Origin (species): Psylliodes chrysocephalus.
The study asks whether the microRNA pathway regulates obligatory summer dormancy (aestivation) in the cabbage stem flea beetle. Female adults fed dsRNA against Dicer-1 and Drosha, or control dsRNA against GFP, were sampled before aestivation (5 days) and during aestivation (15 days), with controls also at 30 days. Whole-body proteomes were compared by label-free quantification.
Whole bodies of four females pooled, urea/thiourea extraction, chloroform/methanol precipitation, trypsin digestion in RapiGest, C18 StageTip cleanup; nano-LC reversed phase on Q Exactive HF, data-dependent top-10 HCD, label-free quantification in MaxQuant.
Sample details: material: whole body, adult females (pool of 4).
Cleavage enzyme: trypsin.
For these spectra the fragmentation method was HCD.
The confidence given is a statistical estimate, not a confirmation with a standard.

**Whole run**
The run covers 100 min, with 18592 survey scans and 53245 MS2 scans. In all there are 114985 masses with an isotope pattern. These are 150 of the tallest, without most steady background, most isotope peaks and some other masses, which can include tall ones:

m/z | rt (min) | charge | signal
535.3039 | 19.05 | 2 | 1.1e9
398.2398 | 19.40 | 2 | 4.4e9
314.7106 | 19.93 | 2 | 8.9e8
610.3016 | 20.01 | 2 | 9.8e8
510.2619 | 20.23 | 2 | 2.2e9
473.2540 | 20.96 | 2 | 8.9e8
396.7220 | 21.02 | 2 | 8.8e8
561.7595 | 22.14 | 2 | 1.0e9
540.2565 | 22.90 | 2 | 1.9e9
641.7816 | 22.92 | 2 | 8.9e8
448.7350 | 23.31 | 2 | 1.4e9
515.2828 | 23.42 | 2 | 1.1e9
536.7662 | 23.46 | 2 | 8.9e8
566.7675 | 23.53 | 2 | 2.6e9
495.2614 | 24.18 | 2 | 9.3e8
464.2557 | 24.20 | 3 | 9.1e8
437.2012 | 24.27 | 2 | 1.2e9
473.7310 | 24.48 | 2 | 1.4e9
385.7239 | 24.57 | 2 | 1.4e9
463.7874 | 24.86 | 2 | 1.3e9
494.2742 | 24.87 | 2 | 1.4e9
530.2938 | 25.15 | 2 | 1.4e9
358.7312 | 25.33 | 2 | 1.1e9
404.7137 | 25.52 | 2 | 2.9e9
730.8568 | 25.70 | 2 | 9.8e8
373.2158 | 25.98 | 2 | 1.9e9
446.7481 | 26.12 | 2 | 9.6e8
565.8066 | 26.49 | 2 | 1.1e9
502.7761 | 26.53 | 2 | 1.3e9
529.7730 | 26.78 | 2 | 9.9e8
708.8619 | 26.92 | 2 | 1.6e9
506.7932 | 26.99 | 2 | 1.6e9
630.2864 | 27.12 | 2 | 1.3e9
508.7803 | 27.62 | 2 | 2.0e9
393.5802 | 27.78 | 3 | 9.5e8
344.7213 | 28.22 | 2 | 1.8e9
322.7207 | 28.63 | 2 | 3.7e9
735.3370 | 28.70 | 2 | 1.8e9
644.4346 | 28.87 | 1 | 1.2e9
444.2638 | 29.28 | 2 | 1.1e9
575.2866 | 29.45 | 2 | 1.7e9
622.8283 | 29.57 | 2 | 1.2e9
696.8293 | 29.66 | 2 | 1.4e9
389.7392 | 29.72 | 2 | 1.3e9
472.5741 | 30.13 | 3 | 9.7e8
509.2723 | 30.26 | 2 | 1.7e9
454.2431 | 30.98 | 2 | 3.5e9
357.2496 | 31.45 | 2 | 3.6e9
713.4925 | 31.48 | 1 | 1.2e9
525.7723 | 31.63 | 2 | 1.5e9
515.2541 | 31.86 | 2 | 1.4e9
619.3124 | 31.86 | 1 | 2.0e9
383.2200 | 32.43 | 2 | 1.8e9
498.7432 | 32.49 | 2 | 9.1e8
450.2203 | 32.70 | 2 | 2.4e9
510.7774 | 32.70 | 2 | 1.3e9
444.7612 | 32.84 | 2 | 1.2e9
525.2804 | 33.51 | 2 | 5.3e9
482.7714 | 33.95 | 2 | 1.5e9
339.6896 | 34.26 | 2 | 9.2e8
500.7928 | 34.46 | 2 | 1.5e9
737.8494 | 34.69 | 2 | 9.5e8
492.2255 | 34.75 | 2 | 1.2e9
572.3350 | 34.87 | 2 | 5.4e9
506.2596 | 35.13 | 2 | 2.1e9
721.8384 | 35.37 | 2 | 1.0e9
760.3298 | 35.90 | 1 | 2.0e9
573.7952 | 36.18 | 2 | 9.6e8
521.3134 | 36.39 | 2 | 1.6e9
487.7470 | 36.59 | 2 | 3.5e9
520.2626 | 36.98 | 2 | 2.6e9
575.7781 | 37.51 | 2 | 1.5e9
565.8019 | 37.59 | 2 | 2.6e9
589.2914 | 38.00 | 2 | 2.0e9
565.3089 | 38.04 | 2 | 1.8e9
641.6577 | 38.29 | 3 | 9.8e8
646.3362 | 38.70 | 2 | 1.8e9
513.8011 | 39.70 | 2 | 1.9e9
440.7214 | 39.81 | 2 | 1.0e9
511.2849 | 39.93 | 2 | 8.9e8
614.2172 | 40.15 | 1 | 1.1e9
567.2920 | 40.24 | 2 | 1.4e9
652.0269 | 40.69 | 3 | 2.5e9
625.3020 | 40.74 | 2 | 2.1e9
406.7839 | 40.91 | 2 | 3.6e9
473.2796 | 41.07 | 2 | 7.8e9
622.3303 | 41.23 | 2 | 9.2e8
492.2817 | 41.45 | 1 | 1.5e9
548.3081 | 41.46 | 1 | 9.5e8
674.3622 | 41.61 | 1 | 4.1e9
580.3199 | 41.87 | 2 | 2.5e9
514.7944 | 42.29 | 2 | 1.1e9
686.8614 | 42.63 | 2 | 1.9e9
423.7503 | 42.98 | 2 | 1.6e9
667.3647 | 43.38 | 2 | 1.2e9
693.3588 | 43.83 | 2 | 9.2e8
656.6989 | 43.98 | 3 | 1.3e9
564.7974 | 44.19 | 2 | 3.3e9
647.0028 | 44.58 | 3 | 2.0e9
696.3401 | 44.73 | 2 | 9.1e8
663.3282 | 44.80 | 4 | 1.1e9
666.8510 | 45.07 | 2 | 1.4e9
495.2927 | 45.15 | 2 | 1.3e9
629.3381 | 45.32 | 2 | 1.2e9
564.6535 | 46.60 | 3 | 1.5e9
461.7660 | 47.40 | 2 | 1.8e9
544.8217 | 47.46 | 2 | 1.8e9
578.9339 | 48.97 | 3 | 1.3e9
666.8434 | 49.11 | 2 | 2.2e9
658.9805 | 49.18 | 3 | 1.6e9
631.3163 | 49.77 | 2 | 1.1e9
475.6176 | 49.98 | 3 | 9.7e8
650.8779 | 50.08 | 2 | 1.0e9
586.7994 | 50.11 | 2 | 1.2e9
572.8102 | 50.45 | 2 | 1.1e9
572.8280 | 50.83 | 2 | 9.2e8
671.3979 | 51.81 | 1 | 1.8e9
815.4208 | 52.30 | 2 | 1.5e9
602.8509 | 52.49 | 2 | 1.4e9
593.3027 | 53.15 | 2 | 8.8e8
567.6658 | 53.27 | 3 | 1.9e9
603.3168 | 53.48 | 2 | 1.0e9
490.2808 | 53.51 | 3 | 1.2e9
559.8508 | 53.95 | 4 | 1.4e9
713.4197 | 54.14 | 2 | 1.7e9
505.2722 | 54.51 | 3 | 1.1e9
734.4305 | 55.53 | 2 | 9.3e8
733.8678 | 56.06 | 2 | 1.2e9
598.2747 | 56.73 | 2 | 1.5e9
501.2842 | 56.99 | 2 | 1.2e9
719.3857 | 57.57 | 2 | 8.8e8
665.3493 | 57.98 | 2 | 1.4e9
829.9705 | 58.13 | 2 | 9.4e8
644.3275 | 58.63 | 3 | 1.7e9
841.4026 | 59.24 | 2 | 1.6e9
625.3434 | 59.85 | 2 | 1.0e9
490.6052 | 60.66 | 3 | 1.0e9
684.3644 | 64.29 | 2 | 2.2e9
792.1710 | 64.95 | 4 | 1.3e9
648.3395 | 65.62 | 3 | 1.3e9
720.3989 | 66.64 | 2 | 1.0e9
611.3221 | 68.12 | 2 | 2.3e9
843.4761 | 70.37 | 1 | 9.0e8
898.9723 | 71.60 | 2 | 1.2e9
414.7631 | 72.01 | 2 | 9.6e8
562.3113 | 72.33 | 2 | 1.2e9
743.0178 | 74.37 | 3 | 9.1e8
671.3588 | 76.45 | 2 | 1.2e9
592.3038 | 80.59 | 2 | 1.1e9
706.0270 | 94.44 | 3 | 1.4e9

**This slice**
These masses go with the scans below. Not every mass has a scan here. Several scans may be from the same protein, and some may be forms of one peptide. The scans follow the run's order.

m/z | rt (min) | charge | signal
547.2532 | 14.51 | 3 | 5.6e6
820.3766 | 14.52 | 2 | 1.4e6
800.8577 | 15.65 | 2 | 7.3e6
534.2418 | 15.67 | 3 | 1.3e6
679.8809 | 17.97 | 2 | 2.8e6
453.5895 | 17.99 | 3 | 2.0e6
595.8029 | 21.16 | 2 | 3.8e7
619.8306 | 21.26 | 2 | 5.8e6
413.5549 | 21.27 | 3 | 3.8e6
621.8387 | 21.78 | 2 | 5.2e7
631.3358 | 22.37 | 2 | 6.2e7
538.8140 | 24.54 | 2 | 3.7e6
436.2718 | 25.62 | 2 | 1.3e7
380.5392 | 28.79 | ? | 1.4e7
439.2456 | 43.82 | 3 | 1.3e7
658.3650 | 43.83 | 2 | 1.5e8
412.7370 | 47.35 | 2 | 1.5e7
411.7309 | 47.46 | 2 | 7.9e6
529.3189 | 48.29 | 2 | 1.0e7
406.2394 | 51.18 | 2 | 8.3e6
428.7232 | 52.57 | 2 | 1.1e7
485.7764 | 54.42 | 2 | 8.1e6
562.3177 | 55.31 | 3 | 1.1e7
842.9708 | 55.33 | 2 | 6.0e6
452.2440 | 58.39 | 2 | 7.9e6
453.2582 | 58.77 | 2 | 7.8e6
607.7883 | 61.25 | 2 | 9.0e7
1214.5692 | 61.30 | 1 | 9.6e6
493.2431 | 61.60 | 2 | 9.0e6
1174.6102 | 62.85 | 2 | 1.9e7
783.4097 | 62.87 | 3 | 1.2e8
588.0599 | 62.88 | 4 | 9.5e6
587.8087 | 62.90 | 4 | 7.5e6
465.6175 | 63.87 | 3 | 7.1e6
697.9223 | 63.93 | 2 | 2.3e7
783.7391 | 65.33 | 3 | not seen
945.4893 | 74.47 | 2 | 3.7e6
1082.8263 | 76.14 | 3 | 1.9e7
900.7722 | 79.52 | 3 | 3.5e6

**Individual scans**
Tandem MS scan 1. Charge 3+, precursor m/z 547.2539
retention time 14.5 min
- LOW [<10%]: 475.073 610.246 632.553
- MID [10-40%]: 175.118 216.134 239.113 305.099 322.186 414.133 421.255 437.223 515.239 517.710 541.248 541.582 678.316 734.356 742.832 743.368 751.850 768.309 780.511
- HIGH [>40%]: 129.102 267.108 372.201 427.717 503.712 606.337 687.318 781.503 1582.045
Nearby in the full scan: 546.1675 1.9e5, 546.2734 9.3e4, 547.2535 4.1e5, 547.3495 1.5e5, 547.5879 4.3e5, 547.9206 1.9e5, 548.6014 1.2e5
Peaks accounted for:
  175.118 y1
  322.186 y2
  421.255 y3
  606.337 y5
  372.201 y6++
  687.318 y11++
  751.850 y12++
  267.108 b2
  768.309 b6
  517.710 b8++
  610.246 b10++
  427.717 y7-H2O++
  678.316 y11-H2O++
  742.832 y12-H2O++
  239.113 a2
  541.248 precursor-H2O+++
  541.582 precursor-NH3+++
Best match: HEEKEDEHGQVFR
Certainty: confident

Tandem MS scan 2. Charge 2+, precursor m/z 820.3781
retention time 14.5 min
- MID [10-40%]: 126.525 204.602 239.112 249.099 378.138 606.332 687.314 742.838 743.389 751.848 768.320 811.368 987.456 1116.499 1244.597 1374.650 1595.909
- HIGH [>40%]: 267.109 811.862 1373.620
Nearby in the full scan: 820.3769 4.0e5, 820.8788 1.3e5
The same neutral mass as scan 1, at another charge and at about the same time. The peaks in common include that scan's b2, b6, y5, y11++ and y12++.
Peaks accounted for:
  606.332 y5
  743.389 y6
  987.456 y8
  1116.499 y9
  1244.597 y10
  1373.620 y11
  687.314 y11++
  751.848 y12++
  267.109 b2
  768.320 b6
  742.838 y12-H2O++
  249.099 b2-H2O
  378.138 b3-H2O
  239.112 a2
  811.368 precursor-H2O++
  811.862 precursor-NH3++
Best match: HEEKEDEHGQVFR
Certainty: confident

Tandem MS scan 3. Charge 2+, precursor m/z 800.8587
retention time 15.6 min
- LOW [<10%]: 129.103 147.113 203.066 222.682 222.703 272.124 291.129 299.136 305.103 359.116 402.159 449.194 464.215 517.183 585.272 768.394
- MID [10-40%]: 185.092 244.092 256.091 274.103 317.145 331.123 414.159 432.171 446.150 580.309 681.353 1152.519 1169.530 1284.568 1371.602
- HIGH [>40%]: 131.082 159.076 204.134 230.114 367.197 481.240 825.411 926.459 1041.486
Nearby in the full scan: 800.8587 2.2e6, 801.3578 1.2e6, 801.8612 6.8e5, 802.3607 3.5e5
Peaks accounted for:
  147.113 y1
  204.134 y2
  367.197 y3
  481.240 y4
  580.309 y5
  681.353 y6
  768.394 y7
  825.411 y8
  926.459 y9
  1041.486 y10
  585.272 y11++
  1284.568 y12
  1371.602 y13
  159.076 b2
  230.114 b3
  317.145 b4
  432.171 b5
  129.103 y1-H2O
  464.215 y4-NH3
  1152.519 y11-NH3
  299.136 b4-H2O
  414.159 b5-H2O
  131.082 a2
  203.066 internal-SD
  244.092 internal-DQ
  256.091 internal-ASD-H2O
  274.103 internal-ASD
  331.123 internal-SDQ
  402.159 internal-ASDQ
  446.150 internal-SDQD
Best match: SAASDQDTGSTVNYGK
Certainty: confident

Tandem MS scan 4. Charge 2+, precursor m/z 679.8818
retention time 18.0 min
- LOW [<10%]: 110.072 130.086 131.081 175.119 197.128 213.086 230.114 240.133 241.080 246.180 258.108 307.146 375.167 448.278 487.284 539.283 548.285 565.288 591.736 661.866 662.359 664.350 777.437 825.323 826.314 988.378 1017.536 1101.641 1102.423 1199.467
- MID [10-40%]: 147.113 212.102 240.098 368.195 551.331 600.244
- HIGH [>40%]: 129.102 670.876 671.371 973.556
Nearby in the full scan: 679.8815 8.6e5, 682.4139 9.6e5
Peaks accounted for:
  147.113 y1
  246.180 y2
  448.278 y4
  664.350 y6
  777.437 y7
  973.556 y9
  487.284 y9++
  1101.641 y10
  551.331 y10++
  258.108 b2
  129.102 y1-H2O
  130.086 y1-NH3
  240.098 b2-H2O
  241.080 b2-NH3
  368.195 b3-H2O
  565.288 b5-NH3
  548.285 b10-H2O++
  230.114 a2
  670.876 precursor-H2O++
  671.371 precursor-NH3++
  197.128 internal-PV
Best match: QEKPVLSETTVK
Certainty: confident

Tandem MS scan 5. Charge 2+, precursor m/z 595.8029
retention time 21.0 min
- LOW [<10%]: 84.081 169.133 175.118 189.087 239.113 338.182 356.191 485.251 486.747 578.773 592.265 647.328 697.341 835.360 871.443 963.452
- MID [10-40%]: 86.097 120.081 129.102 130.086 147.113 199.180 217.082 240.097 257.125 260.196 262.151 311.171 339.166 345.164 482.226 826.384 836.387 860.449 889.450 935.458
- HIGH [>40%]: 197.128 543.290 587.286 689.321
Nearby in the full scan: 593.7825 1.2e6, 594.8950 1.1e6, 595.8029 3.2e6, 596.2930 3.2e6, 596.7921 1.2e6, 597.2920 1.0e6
Peaks accounted for:
  147.113 y1
  860.449 y8
  217.082 b2
  129.102 y1-H2O
  130.086 y1-NH3
  189.087 a2
  84.081 imm K-NH3
  86.097 imm L/I
Best match: DTIDQGNVTVK with an M+1 precursor
Certainty: possible

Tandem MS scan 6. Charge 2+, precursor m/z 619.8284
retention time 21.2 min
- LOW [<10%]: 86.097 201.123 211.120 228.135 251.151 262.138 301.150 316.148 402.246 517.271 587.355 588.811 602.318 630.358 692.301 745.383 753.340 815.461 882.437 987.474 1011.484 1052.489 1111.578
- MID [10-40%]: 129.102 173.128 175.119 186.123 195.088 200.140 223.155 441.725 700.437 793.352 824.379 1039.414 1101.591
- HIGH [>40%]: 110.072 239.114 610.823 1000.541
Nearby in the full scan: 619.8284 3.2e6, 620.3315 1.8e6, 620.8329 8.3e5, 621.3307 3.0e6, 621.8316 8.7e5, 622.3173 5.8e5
Peaks accounted for:
  175.119 y1
  587.355 y5
  700.437 y6
  815.461 y7
  1000.541 y9
  1101.591 y10
  239.114 b2
  211.120 a2
  610.823 precursor-H2O++
  86.097 imm L/I
  110.072 imm H
Best match: HTGQDLAVIER
Certainty: confident

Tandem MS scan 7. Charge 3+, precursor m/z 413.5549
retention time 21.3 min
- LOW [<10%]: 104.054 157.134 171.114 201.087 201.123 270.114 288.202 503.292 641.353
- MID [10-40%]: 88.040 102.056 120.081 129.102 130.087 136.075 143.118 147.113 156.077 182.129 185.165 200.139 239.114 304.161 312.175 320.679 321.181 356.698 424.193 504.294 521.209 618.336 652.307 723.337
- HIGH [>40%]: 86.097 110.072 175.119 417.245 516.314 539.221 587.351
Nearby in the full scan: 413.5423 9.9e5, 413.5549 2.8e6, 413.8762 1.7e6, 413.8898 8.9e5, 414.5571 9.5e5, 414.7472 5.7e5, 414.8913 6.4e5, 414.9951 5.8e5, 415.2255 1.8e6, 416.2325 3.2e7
The same neutral mass as scan 6, at another charge and at about the same time. The peaks in common include that scan's b2, y1 and y5.
Peaks accounted for:
  175.119 y1
  304.161 y2
  417.245 y3
  516.314 y4
  587.351 y5
  239.114 b2
  424.193 b4
  539.221 b5
  270.114 b5++
  652.307 b6
  723.337 b7
  521.209 b5-H2O
  143.118 internal-AV-CO
  171.114 internal-AV
  86.097 imm L/I
  88.040 imm D
  102.056 imm E
  110.072 imm H
Best match: HTGQDLAVIER
Certainty: confident

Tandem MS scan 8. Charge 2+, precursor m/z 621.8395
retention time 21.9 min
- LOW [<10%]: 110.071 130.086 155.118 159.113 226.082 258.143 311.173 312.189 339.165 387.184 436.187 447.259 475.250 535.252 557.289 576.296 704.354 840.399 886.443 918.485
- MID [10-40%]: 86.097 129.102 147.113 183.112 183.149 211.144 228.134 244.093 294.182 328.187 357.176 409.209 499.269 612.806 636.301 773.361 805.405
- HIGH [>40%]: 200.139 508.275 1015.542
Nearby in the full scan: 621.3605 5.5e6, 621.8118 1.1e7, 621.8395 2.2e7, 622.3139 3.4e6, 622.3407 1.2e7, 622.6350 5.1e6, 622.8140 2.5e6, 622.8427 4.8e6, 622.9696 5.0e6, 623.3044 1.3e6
Peaks accounted for:
  147.113 y1
  475.250 y5
  576.296 y6
  704.354 y7
  805.405 y8
  918.485 y9
  1015.542 y10
  508.275 y10++
  228.134 b2
  129.102 y1-H2O
  130.086 y1-NH3
  499.269 y10-H2O++
  200.139 a2
  183.149 internal-IP-CO
  211.144 internal-IP
  294.182 internal-PIT-H2O
  312.189 internal-PIT
  86.097 imm L/I
Best match: NIPITQTGEAAK
Certainty: confident

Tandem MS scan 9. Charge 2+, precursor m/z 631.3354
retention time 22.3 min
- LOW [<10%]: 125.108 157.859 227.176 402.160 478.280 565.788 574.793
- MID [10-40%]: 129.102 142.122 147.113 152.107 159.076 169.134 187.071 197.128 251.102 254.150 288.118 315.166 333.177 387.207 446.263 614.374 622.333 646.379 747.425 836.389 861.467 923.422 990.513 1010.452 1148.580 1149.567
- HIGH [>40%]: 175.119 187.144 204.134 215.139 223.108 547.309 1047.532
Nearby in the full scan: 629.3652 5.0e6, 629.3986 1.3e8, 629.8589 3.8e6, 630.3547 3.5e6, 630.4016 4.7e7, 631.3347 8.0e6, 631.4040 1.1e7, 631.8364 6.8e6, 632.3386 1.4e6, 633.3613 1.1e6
Peaks accounted for:
  147.113 y1
  204.134 y2
  333.177 y3
  446.263 y4
  547.309 y5
  646.379 y6
  747.425 y7
  861.467 y8
  990.513 y9
  1047.532 y10
  1148.580 y11
  574.793 y11++
  215.139 b2
  129.102 y1-H2O
  315.166 y3-H2O
  565.788 y11-H2O++
  197.128 b2-H2O
  254.150 b3-H2O
  187.144 a2
  622.333 precursor-H2O++
  159.076 internal-TG
  187.071 internal-GE
  288.118 internal-TGE
  402.160 internal-TGEN
Best match: LTGENTVTIEGK
Certainty: confident

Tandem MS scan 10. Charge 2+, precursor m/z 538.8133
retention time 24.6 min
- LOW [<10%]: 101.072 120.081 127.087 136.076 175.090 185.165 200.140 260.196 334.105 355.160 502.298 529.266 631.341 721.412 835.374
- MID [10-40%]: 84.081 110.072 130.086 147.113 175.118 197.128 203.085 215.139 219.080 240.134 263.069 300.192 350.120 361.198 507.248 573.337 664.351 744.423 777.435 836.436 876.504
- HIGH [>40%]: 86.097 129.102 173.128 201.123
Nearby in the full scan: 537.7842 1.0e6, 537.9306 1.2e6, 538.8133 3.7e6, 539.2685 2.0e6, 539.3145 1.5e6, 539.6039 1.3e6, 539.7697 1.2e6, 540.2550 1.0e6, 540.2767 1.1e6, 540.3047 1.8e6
Peaks accounted for:
  147.113 y1
  664.351 y6
  777.435 y7
  876.504 y8
  201.123 b2
  300.192 b3
  129.102 y1-H2O
  130.086 y1-NH3
  173.128 a2
  84.081 imm K-NH3
  86.097 imm L/I
Best match: TVVLSETTVK
Certainty: probable

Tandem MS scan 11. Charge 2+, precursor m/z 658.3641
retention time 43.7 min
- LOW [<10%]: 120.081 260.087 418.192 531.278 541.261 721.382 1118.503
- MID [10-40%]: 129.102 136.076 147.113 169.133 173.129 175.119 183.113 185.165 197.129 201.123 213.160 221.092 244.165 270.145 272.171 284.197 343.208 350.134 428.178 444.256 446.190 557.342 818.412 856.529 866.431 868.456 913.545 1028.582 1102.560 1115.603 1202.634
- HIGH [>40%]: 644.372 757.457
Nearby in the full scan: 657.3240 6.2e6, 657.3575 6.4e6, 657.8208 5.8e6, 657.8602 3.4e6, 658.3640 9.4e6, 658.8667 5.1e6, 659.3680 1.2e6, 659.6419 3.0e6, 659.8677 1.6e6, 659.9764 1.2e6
Peaks accounted for:
  175.119 y1
  272.171 y2
  343.208 y3
  444.256 y4
  557.342 y5
  644.372 y6
  757.457 y7
  856.529 y8
  913.545 y9
  1028.582 y10
  1115.603 y11
  1202.634 y12
  201.123 b2
  183.113 b2-H2O
  270.145 b3-H2O
  541.261 b6-H2O
  173.129 a2
  185.165 internal-VL-CO
  213.160 internal-VL
  260.087 internal-SDG
Best match: LSSDGVLSITAPR
Certainty: confident

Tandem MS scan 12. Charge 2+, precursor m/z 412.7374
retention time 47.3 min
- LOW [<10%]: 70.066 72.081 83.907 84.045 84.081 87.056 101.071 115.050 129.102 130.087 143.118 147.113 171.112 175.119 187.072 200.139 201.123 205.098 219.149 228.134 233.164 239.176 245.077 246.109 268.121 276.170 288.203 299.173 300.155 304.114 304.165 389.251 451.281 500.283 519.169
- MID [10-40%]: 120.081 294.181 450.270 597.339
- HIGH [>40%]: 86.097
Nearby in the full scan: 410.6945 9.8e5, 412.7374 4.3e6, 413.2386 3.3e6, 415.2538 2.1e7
Peaks accounted for:
  147.113 y1
  294.181 y2
  450.270 y4
  597.339 y5
  299.173 y5++
  115.050 b2
  228.134 b3
  129.102 y1-H2O
  130.087 y1-NH3
  276.170 y2-H2O
  87.056 a2
  200.139 a3
  143.118 internal-GI-CO
  171.112 internal-GI
  205.098 internal-FG
  304.165 internal-FGV
  72.081 imm V
  84.081 imm K-NH3
  86.097 imm L/I
  120.081 imm F
Best match: GGIFGVFK
Certainty: confident

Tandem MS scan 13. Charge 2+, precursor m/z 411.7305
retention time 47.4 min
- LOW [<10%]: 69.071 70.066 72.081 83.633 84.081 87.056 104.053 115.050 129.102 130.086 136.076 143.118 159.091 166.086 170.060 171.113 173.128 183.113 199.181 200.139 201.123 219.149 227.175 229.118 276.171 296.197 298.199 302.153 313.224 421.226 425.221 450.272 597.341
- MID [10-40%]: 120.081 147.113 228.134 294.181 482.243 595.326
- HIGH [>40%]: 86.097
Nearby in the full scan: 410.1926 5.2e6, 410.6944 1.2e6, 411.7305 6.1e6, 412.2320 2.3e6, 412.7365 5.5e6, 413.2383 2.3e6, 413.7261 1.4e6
Peaks accounted for:
  147.113 y1
  294.181 y2
  425.221 y3
  482.243 y4
  595.326 y5
  115.050 b2
  228.134 b3
  129.102 y1-H2O
  130.086 y1-NH3
  276.171 y2-H2O
  87.056 a2
  200.139 a3
  143.118 internal-GI-CO
  171.113 internal-GI
  199.181 internal-IL-CO
  227.175 internal-IL
  302.153 internal-LGM
  84.081 imm K-NH3
  86.097 imm L/I
  104.053 imm M
  120.081 imm F
Best match: GGILGMFK
Certainty: confident

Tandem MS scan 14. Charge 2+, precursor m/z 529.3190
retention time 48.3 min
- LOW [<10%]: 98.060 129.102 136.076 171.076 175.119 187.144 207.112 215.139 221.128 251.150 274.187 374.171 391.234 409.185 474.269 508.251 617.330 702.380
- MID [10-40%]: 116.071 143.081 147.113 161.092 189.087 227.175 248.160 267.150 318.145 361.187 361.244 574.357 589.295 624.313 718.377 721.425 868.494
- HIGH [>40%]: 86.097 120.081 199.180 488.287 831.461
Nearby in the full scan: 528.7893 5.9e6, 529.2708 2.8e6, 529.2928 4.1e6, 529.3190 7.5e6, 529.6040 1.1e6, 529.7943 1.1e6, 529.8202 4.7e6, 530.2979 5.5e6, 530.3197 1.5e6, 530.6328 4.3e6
Peaks accounted for:
  147.113 y1
  391.234 y3
  488.287 y4
  617.330 y5
  718.377 y6
  831.461 y7
  227.175 b2
  129.102 y1-H2O
  199.180 a2
  187.144 internal-LT-CO
  215.139 internal-LT
  86.097 imm L/I
  120.081 imm F
Best match: LILTEPPFK
Certainty: confident
Likely co-fragmented peptide: LHPEFPYIDAEVR [z=3] - y1 175.119, b2 251.150, y2 274.187, y4 474.269, y5 589.295, b5 624.313, y6 702.380

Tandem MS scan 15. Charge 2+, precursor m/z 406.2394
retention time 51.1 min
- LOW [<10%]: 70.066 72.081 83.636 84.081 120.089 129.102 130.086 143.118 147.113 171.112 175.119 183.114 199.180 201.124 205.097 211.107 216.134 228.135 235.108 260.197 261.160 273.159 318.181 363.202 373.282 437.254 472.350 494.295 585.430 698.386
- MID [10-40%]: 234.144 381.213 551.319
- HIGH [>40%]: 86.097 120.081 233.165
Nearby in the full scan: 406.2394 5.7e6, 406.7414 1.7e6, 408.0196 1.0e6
Peaks accounted for:
  147.113 y1
  234.144 y2
  381.213 y3
  494.295 y4
  551.319 y5
  698.386 y6
  261.160 b2
  318.181 b3
  129.102 y1-H2O
  130.086 y1-NH3
  216.134 y2-H2O
  363.202 y3-H2O
  233.165 a2
  143.118 internal-GL-CO
  171.112 internal-GL
  205.097 internal-FG
  235.108 internal-FS
  84.081 imm K-NH3
  86.097 imm L/I
  120.081 imm F
Best match: LFGLFSK
Certainty: possible
Other candidates: LFGIFSK [possible]

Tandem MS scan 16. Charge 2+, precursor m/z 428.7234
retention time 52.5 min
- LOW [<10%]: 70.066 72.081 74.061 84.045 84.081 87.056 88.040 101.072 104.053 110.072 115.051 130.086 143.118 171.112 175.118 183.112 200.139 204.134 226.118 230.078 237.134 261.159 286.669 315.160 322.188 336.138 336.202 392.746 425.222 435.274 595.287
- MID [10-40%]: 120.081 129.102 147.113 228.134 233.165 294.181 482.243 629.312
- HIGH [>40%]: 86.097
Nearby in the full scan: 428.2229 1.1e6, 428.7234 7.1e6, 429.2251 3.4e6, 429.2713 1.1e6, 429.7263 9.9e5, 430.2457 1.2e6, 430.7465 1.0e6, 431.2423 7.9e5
Peaks accounted for:
  147.113 y1
  294.181 y2
  425.222 y3
  482.243 y4
  629.312 y5
  315.160 y5++
  115.051 b2
  228.134 b3
  129.102 y1-H2O
  130.086 y1-NH3
  87.056 a2
  200.139 a3
  143.118 internal-GL-CO
  171.112 internal-GL
  233.165 internal-LF-CO
  261.159 internal-LF
  336.138 internal-FGM
  84.081 imm K-NH3
  86.097 imm L/I
  104.053 imm M
  120.081 imm F
Best match: GGLFGMFK
Certainty: confident

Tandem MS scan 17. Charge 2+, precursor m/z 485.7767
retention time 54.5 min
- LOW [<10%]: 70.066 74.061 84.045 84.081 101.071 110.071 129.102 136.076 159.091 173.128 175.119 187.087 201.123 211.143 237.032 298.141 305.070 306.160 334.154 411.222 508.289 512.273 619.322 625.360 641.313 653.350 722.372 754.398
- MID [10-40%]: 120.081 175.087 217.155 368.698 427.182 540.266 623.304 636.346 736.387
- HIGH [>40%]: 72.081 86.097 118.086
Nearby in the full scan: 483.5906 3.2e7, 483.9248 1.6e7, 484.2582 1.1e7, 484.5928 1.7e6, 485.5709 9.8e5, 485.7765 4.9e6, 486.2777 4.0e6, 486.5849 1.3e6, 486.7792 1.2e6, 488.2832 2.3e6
Peaks accounted for:
  118.086 y1
  217.155 y2
  211.143 b2
  411.222 b4
  540.266 b5
  653.350 b6
  754.398 b7
  736.387 b7-H2O
  512.273 a5
  173.128 internal-TV-CO
  201.123 internal-TV
  298.141 internal-PAE
  427.182 internal-PAEE
  641.313 internal-PAEEIT
  70.066 imm P
  72.081 imm V
  74.061 imm T
  84.045 imm E-H2O
  86.097 imm L/I
Best match: IPAEEITVV
Certainty: confident

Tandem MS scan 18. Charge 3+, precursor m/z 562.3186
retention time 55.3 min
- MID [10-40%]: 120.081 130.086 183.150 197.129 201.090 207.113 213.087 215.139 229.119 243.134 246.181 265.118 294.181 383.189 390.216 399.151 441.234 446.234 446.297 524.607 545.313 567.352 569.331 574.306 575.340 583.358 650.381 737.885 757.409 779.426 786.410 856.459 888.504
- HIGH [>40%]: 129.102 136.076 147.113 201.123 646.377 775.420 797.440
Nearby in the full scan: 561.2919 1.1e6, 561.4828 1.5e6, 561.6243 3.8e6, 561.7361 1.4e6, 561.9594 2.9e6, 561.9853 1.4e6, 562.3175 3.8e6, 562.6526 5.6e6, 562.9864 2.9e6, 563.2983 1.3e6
Peaks accounted for:
  147.113 y1
  246.181 y2
  446.297 y4
  575.340 y5
  646.377 y6
  775.420 y7
  888.504 y8
  229.119 b2
  567.352 b5
  797.440 b7
  129.102 y1-H2O
  130.086 y1-NH3
  215.139 y4-NH3++
  757.409 y7-H2O
  650.381 b6-H2O
  779.426 b7-H2O
  390.216 b7-H2O++
  201.123 a2
  243.134 internal-EI
  441.234 internal-PLTE
Best match: DIKPLTEIEAESLVK
Certainty: confident

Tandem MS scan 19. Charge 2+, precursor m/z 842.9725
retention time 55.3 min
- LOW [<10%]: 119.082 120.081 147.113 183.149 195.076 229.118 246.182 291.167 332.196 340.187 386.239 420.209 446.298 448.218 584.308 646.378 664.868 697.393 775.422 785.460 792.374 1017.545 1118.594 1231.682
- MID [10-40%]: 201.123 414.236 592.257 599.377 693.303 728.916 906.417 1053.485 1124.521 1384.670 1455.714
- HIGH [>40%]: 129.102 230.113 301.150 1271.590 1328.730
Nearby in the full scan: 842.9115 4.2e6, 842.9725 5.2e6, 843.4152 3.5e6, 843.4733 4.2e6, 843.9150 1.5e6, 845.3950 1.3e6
Same neutral mass as scan 18, at another charge and at about the same time. Recurring here: that scan's b2, y1, y2, y4, y6 and y7.
Peaks accounted for:
  147.113 y1
  246.182 y2
  446.298 y4
  646.378 y6
  775.422 y7
  1017.545 y9
  1118.594 y10
  1231.682 y11
  1328.730 y12
  664.868 y12++
  728.916 y13++
  785.460 y14++
  229.118 b2
  129.102 y1-H2O
  340.187 b3-NH3
  201.123 a2
Best match: DIKPLTEIEAESLVK
Certainty: confident

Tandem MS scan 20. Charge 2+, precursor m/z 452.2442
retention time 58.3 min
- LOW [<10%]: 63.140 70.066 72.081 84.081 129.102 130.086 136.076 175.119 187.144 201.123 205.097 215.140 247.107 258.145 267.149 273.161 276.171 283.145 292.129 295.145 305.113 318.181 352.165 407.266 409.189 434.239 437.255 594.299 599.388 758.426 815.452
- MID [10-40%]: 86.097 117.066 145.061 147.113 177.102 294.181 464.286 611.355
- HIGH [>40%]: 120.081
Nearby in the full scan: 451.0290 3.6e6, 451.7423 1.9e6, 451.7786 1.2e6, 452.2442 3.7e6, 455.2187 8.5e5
Peaks accounted for:
  147.113 y1
  294.181 y2
  407.266 y3
  464.286 y4
  611.355 y5
  758.426 y6
  815.452 y7
  145.061 b2
  292.129 b3
  129.102 y1-H2O
  130.086 y1-NH3
  276.171 y2-H2O
  117.066 a2
  177.102 internal-GF-CO
  205.097 internal-GF
  267.149 internal-FF-CO
  295.145 internal-FF
  318.181 internal-FGI
  352.165 internal-GFF
  409.189 internal-GFFG
  84.081 imm K-NH3
  86.097 imm L/I
  120.081 imm F
Best match: SGFFGIFK with an M+1 precursor
Certainty: confident

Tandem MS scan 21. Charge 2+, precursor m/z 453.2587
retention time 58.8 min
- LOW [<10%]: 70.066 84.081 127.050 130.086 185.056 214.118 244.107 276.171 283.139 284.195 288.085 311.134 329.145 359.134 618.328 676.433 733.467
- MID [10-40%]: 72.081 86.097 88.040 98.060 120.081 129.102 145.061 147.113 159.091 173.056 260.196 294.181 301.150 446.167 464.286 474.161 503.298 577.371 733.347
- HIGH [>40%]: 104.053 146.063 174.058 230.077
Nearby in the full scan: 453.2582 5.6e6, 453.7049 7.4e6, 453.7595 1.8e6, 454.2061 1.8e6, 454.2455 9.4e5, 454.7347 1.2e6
Peaks accounted for:
  147.113 y1
  294.181 y2
  464.286 y4
  577.371 y5
  676.433 y6
  733.467 y7
  173.056 b2
  230.077 b3
  329.145 b4
  129.102 y1-H2O
  130.086 y1-NH3
  276.171 y2-H2O
  311.134 b4-H2O
  88.040 a1
  145.061 a2
  301.150 a4
  214.118 internal-GGV
  284.195 internal-LGI
  72.081 imm V
  84.081 imm K-NH3
  86.097 imm L/I
  120.081 imm F
Best match: DGGVLGIFK
Certainty: confident

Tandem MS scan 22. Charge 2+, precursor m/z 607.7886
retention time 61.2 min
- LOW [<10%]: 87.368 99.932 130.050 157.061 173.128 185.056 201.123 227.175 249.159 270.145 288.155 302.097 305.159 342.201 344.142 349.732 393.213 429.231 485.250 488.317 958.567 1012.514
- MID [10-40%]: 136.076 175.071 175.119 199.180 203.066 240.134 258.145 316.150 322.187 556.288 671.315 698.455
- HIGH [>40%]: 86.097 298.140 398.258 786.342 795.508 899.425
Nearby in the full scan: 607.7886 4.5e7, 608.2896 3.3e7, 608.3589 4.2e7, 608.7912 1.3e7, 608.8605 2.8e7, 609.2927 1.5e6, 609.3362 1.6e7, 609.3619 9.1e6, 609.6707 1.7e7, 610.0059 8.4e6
Peaks accounted for:
  175.119 y1
  322.187 y2
  485.250 y3
  556.288 y4
  671.315 y5
  786.342 y6
  899.425 y7
  1012.514 y8
  203.066 b2
  316.150 b3
  429.231 b4
  305.159 y2-NH3
  185.056 b2-H2O
  298.140 b3-H2O
  175.071 a2
  288.155 a3
  173.128 internal-SL-CO
  199.180 internal-LL-CO
  201.123 internal-SL
  227.175 internal-LL
  302.097 internal-DDA
  342.201 internal-LLD
  344.142 internal-LDD
  86.097 imm L/I
  136.076 imm Y
Best match: DSLLDDAYFR
Certainty: confident
Likely co-fragmented peptide: GSLYPPLSLIR [z=2] - b3 258.145, y4 488.317, y6 698.455, y7 795.508, y8 958.567

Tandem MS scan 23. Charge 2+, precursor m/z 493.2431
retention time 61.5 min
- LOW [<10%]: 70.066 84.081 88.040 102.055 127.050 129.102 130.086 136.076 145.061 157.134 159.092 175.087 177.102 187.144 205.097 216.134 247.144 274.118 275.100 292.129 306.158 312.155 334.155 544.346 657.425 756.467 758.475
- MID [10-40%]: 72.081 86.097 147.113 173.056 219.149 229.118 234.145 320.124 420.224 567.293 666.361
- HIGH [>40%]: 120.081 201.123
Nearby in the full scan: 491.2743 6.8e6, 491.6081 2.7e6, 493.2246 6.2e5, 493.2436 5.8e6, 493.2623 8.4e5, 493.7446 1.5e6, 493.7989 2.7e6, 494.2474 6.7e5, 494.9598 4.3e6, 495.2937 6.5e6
Peaks accounted for:
  147.113 y1
  234.145 y2
  420.224 y3
  567.293 y4
  666.361 y5
  173.056 b2
  320.124 b3
  129.102 y1-H2O
  130.086 y1-NH3
  216.134 y2-H2O
  88.040 a1
  145.061 a2
  292.129 a3
  177.102 internal-GF-CO
  205.097 internal-GF
  219.149 internal-FV-CO
  247.144 internal-FV
  274.118 internal-WS
  306.158 internal-FW-CO
  334.155 internal-FW
  72.081 imm V
  84.081 imm K-NH3
  120.081 imm F
  159.092 imm W
Best match: DGFVFWSK
Certainty: confident

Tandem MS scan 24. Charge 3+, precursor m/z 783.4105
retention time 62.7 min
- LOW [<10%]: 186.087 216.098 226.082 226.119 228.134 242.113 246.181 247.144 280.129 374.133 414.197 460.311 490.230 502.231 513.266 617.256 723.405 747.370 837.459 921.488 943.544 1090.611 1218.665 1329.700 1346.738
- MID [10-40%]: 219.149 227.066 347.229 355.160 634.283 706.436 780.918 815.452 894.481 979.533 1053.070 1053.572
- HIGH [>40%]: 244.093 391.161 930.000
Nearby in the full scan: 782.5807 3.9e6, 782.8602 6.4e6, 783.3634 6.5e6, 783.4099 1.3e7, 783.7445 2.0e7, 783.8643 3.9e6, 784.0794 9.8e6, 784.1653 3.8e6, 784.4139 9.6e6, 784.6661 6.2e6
Peaks accounted for:
  246.181 y2
  347.229 y3
  460.311 y4
  815.452 y7
  943.544 y8
  1090.611 y9
  1218.665 y10
  1346.738 y11
  723.405 y12++
  780.918 y13++
  837.459 y14++
  894.481 y15++
  930.000 y16++
  979.533 y17++
  1053.070 y18++
  244.093 b2
  391.161 b3
  490.230 b4
  1329.700 y11-NH3
  921.488 y16-NH3++
  226.082 b2-H2O
  227.066 b2-NH3
  374.133 b3-NH3
  216.098 a2
  186.087 internal-AN
  219.149 internal-FV-CO
  228.134 internal-NL
  247.144 internal-FV
  414.197 internal-ANLD
  1053.572 y18++ isotope
Best match: DQFVANLDVQQFKPEEITVK
Certainty: confident

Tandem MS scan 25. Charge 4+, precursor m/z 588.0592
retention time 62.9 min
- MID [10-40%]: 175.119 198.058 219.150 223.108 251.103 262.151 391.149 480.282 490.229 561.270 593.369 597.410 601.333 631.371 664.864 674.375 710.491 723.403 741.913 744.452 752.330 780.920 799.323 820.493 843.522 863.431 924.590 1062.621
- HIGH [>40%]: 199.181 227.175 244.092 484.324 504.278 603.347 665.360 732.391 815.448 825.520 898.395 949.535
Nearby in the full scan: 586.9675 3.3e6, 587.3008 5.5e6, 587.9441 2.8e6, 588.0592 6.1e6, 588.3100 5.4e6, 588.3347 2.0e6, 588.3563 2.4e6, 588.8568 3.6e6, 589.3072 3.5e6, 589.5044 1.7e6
Peaks accounted for:
  815.448 y7
  723.403 y12++
  780.920 y13++
  244.092 b2
  490.229 b4
  561.270 b5
  601.333 y10-NH3++
  664.864 y11-H2O++
  665.360 y11-NH3++
Best match: DQFVANLDVQQFKPEEITVK with an M+1 precursor
Certainty: probable

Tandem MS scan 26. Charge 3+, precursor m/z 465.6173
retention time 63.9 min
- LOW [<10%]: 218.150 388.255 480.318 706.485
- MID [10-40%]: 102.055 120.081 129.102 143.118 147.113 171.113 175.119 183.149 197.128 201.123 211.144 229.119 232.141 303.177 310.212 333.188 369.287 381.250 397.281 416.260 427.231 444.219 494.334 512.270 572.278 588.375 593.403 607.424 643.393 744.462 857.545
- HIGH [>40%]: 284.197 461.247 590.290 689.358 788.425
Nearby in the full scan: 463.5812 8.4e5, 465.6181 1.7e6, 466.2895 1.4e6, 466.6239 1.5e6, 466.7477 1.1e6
Peaks accounted for:
  175.119 y1
  232.141 y2
  333.188 y3
  461.247 y4
  590.290 y5
  689.358 y6
  788.425 y7
  171.113 b2
  284.197 b3
  397.281 b4
  494.334 b5
  607.424 b6
  706.485 b7
  444.219 y4-NH3
  572.278 y5-H2O
  143.118 a2
  369.287 a4
  183.149 internal-IP-CO
  201.123 internal-VE-CO
  211.144 internal-IP
  229.119 internal-VE
  310.212 internal-PIV
  381.250 internal-GLIP
  102.055 imm E
Best match: IGLIPIVVEQTGR
Certainty: confident

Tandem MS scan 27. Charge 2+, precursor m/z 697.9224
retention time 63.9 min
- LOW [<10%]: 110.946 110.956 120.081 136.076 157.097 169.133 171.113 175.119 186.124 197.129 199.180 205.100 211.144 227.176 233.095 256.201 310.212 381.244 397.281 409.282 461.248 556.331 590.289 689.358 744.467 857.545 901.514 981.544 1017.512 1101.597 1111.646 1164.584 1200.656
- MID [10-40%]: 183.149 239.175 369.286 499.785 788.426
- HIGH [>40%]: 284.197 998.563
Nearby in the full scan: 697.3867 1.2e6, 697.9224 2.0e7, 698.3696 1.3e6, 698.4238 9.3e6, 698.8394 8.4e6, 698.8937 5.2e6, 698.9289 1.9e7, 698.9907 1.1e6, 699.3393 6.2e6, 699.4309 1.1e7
The same neutral mass as scan 26, in a different charge state and at about the same time. The peaks in common include scan 26's b2, b3, b4, y1, y4, y5, y6 and y7.
Peaks accounted for:
  175.119 y1
  461.248 y4
  590.289 y5
  689.358 y6
  788.426 y7
  901.514 y8
  998.563 y9
  499.785 y9++
  1111.646 y10
  556.331 y10++
  171.113 b2
  284.197 b3
  397.281 b4
  981.544 y9-NH3
  256.201 a3
  369.286 a4
  183.149 internal-IP-CO
  199.180 internal-LI-CO
  211.144 internal-IP
  227.176 internal-LI
  310.212 internal-PIV
  409.282 internal-PIVV
Best match: IGLIPIVVEQTGR
Certainty: confident

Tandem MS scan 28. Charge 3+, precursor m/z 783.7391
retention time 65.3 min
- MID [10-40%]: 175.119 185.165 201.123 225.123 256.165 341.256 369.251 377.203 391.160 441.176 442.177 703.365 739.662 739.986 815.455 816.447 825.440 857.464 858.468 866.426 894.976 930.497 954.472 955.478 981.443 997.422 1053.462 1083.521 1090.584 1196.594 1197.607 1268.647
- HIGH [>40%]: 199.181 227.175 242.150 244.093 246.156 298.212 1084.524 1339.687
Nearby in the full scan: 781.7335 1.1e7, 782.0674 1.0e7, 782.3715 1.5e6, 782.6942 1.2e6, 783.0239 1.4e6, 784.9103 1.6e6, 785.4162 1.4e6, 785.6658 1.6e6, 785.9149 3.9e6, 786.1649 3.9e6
Peaks accounted for:
  815.455 y7
  894.976 y15++
  930.497 y16++
  244.093 b2
  391.160 b3
Best match: DQFVAN(deam)LDVQQFKPEEITVK
Certainty: unlikely
Other candidates: DQFVANLDVQ(deam)QFKPEEITVK [unlikely]; DQFVANLDVQQ(deam)FKPEEITVK [unlikely]

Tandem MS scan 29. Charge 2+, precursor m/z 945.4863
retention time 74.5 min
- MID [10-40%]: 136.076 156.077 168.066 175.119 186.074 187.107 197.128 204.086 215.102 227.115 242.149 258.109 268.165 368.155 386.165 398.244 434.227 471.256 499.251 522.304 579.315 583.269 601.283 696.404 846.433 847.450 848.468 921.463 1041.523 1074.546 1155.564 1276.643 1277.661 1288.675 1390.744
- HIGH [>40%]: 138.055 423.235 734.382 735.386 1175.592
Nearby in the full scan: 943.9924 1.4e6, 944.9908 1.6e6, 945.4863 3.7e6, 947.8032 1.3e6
Peaks accounted for:
  434.227 y4
  846.433 y8
  1074.546 y10
  1175.592 y11
  1288.675 y12
  215.102 b2
  601.283 b6
  583.269 b6-H2O
  187.107 a2
Best match: DVIDSAITEVGNLQDATK with an M+1 precursor
Certainty: probable

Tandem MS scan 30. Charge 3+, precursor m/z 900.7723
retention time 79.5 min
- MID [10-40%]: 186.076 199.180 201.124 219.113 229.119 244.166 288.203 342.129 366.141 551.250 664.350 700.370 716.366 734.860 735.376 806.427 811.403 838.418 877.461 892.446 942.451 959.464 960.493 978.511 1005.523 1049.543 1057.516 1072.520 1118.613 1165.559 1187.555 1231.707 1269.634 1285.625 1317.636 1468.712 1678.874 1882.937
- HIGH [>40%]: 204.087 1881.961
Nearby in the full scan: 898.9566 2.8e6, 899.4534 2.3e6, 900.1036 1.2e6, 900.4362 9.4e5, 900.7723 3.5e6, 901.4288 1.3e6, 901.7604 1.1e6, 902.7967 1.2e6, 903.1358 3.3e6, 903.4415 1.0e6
Peaks accounted for:
  244.166 y2
  700.370 y6
  959.464 y8
  1057.516 b9
  1285.625 b11
  811.403 y7-NH3
  942.451 y8-NH3
Best match: IM(ox)DQHFGLVLDPEDLMQPIDMPK with an M+2 precursor
Certainty: possible

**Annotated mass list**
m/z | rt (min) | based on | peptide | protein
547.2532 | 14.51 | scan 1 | HEEKEDEHGQVFR | SHSP domain-containing protein (A0A9P0D5B1)
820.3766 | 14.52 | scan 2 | HEEKEDEHGQVFR | SHSP domain-containing protein (A0A9P0D5B1)
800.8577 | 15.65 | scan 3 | SAASDQDTGSTVNYGK | SHSP domain-containing protein (A0A9P0D5B1)
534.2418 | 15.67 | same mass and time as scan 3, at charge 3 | SAASDQDTGSTVNYGK | SHSP domain-containing protein (A0A9P0D5B1)
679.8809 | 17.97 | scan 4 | QEKPVLSETTVK | Ankyrin-2 (A0A9P0CU19)
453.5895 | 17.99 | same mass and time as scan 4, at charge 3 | QEKPVLSETTVK | Ankyrin-2 (A0A9P0CU19)
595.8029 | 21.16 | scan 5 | DTIDQGNVTVK with an M+1 precursor (only a guess) | Ankyrin-2 (A0A9P0CU19), if the peptide is right
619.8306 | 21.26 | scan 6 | HTGQDLAVIER | ATP-dependent Clp protease proteolytic subunit (A0A9P0GB64)
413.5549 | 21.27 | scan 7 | HTGQDLAVIER | ATP-dependent Clp protease proteolytic subunit (A0A9P0GB64)
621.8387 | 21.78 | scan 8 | NIPITQTGEAAK | SHSP domain-containing protein (A0A9P0D5B1)
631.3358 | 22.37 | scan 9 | LTGENTVTIEGK | SHSP domain-containing protein (A0A9P0D5B1)
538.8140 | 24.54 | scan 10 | TVVLSETTVK | Ankyrin-2 (A0A9P0CU19)
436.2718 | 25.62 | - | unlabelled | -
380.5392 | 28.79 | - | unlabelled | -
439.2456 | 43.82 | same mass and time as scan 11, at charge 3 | LSSDGVLSITAPR | SHSP domain-containing protein (A0A9P0D5B1)
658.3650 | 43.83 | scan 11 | LSSDGVLSITAPR | SHSP domain-containing protein (A0A9P0D5B1)
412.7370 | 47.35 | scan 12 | GGIFGVFK | Ankyrin-2 (A0A9P0CU19)
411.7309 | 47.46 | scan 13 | GGILGMFK | Ankyrin-2 (A0A9P0CU19)
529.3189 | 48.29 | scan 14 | LILTEPPFK | Ankyrin-2 (A0A9P0CU19)
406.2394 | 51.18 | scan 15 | LFGLFSK (I or L uncertain) | Ankyrin-2 (A0A9P0CU19)
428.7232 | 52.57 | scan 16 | GGLFGMFK | Ankyrin-2 (A0A9P0CU19)
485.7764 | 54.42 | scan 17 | IPAEEITVV | Reelin domain-containing protein (A0A9P0CTB3)
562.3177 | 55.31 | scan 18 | DIKPLTEIEAESLVK | Ankyrin-2 (A0A9P0CU19)
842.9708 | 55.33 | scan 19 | DIKPLTEIEAESLVK | Ankyrin-2 (A0A9P0CU19)
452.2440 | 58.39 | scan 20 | SGFFGIFK with an M+1 precursor | Ankyrin-2 (A0A9P0CU19)
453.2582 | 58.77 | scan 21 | DGGVLGIFK | Ankyrin-2 (A0A9P0CU19)
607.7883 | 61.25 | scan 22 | DSLLDDAYFR | SHSP domain-containing protein (A0A9P0D5B1)
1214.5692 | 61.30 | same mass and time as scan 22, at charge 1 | DSLLDDAYFR | SHSP domain-containing protein (A0A9P0D5B1)
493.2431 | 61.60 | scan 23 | DGFVFWSK | Reelin domain-containing protein (A0A9P0CTB3)
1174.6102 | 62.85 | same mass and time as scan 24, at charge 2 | DQFVANLDVQQFKPEEITVK | SHSP domain-containing protein (A0A9P0D5B1)
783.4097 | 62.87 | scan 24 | DQFVANLDVQQFKPEEITVK | SHSP domain-containing protein (A0A9P0D5B1)
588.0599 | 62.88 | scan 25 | DQFVANLDVQQFKPEEITVK with an M+1 precursor | SHSP domain-containing protein (A0A9P0D5B1)
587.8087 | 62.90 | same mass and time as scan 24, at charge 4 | DQFVANLDVQQFKPEEITVK | SHSP domain-containing protein (A0A9P0D5B1)
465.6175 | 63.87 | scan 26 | IGLIPIVVEQTGR | ATP-dependent Clp protease proteolytic subunit (A0A9P0GB64)
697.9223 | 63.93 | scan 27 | IGLIPIVVEQTGR | ATP-dependent Clp protease proteolytic subunit (A0A9P0GB64)
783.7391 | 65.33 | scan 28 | DQFVAN(deam)LDVQQFKPEEITVK (only a guess) | SHSP domain-containing protein (A0A9P0D5B1), if the peptide is right
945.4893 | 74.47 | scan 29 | DVIDSAITEVGNLQDATK with an M+1 precursor | Ankyrin-2 (A0A9P0CU19)
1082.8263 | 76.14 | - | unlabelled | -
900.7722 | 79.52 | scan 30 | IM(ox)DQHFGLVLDPEDLMQPIDMPK with an M+2 precursor (uncertain) | SHSP domain-containing protein (A0A9P0D5B1), if the peptide is right

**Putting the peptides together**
- Scans 1, 2, 3, 8, 9, 11, 22, 24 and 25: 7 peptides of SHSP domain-containing protein (PSYICH_LOCUS12577, A0A9P0D5B1). These scans cover residues 10-19, 61-121, 142-154 and 164-175 of its 185 residues. Scans 28 and 30 may belong here too.
- Scans 4, 10, 12, 13, 14, 15, 16, 18, 19, 20, 21 and 29: 11 peptides of Ankyrin-2 (PSYICH_LOCUS9290, A0A9P0CU19). These scans cover residues 3191-3198, 3453-3461, 3538-3545, 3594-3603, 4101-4127, 5831-5838, 6420-6428, 6639-6646, 7051-7057 and 7479-7496 of its 8567 residues. Scan 5 may belong here too.
- Scans 6, 7, 26 and 27: 2 peptides of ATP-dependent Clp protease proteolytic subunit (PSYICH_LOCUS4541, A0A9P0GB64). These scans cover residues 30-42 and 186-196 of its 236 residues.
- Scans 17 and 23: 2 peptides of Reelin domain-containing protein (PSYICH_LOCUS9576, A0A9P0CTB3). These scans cover residues 145-161 of its 161 residues.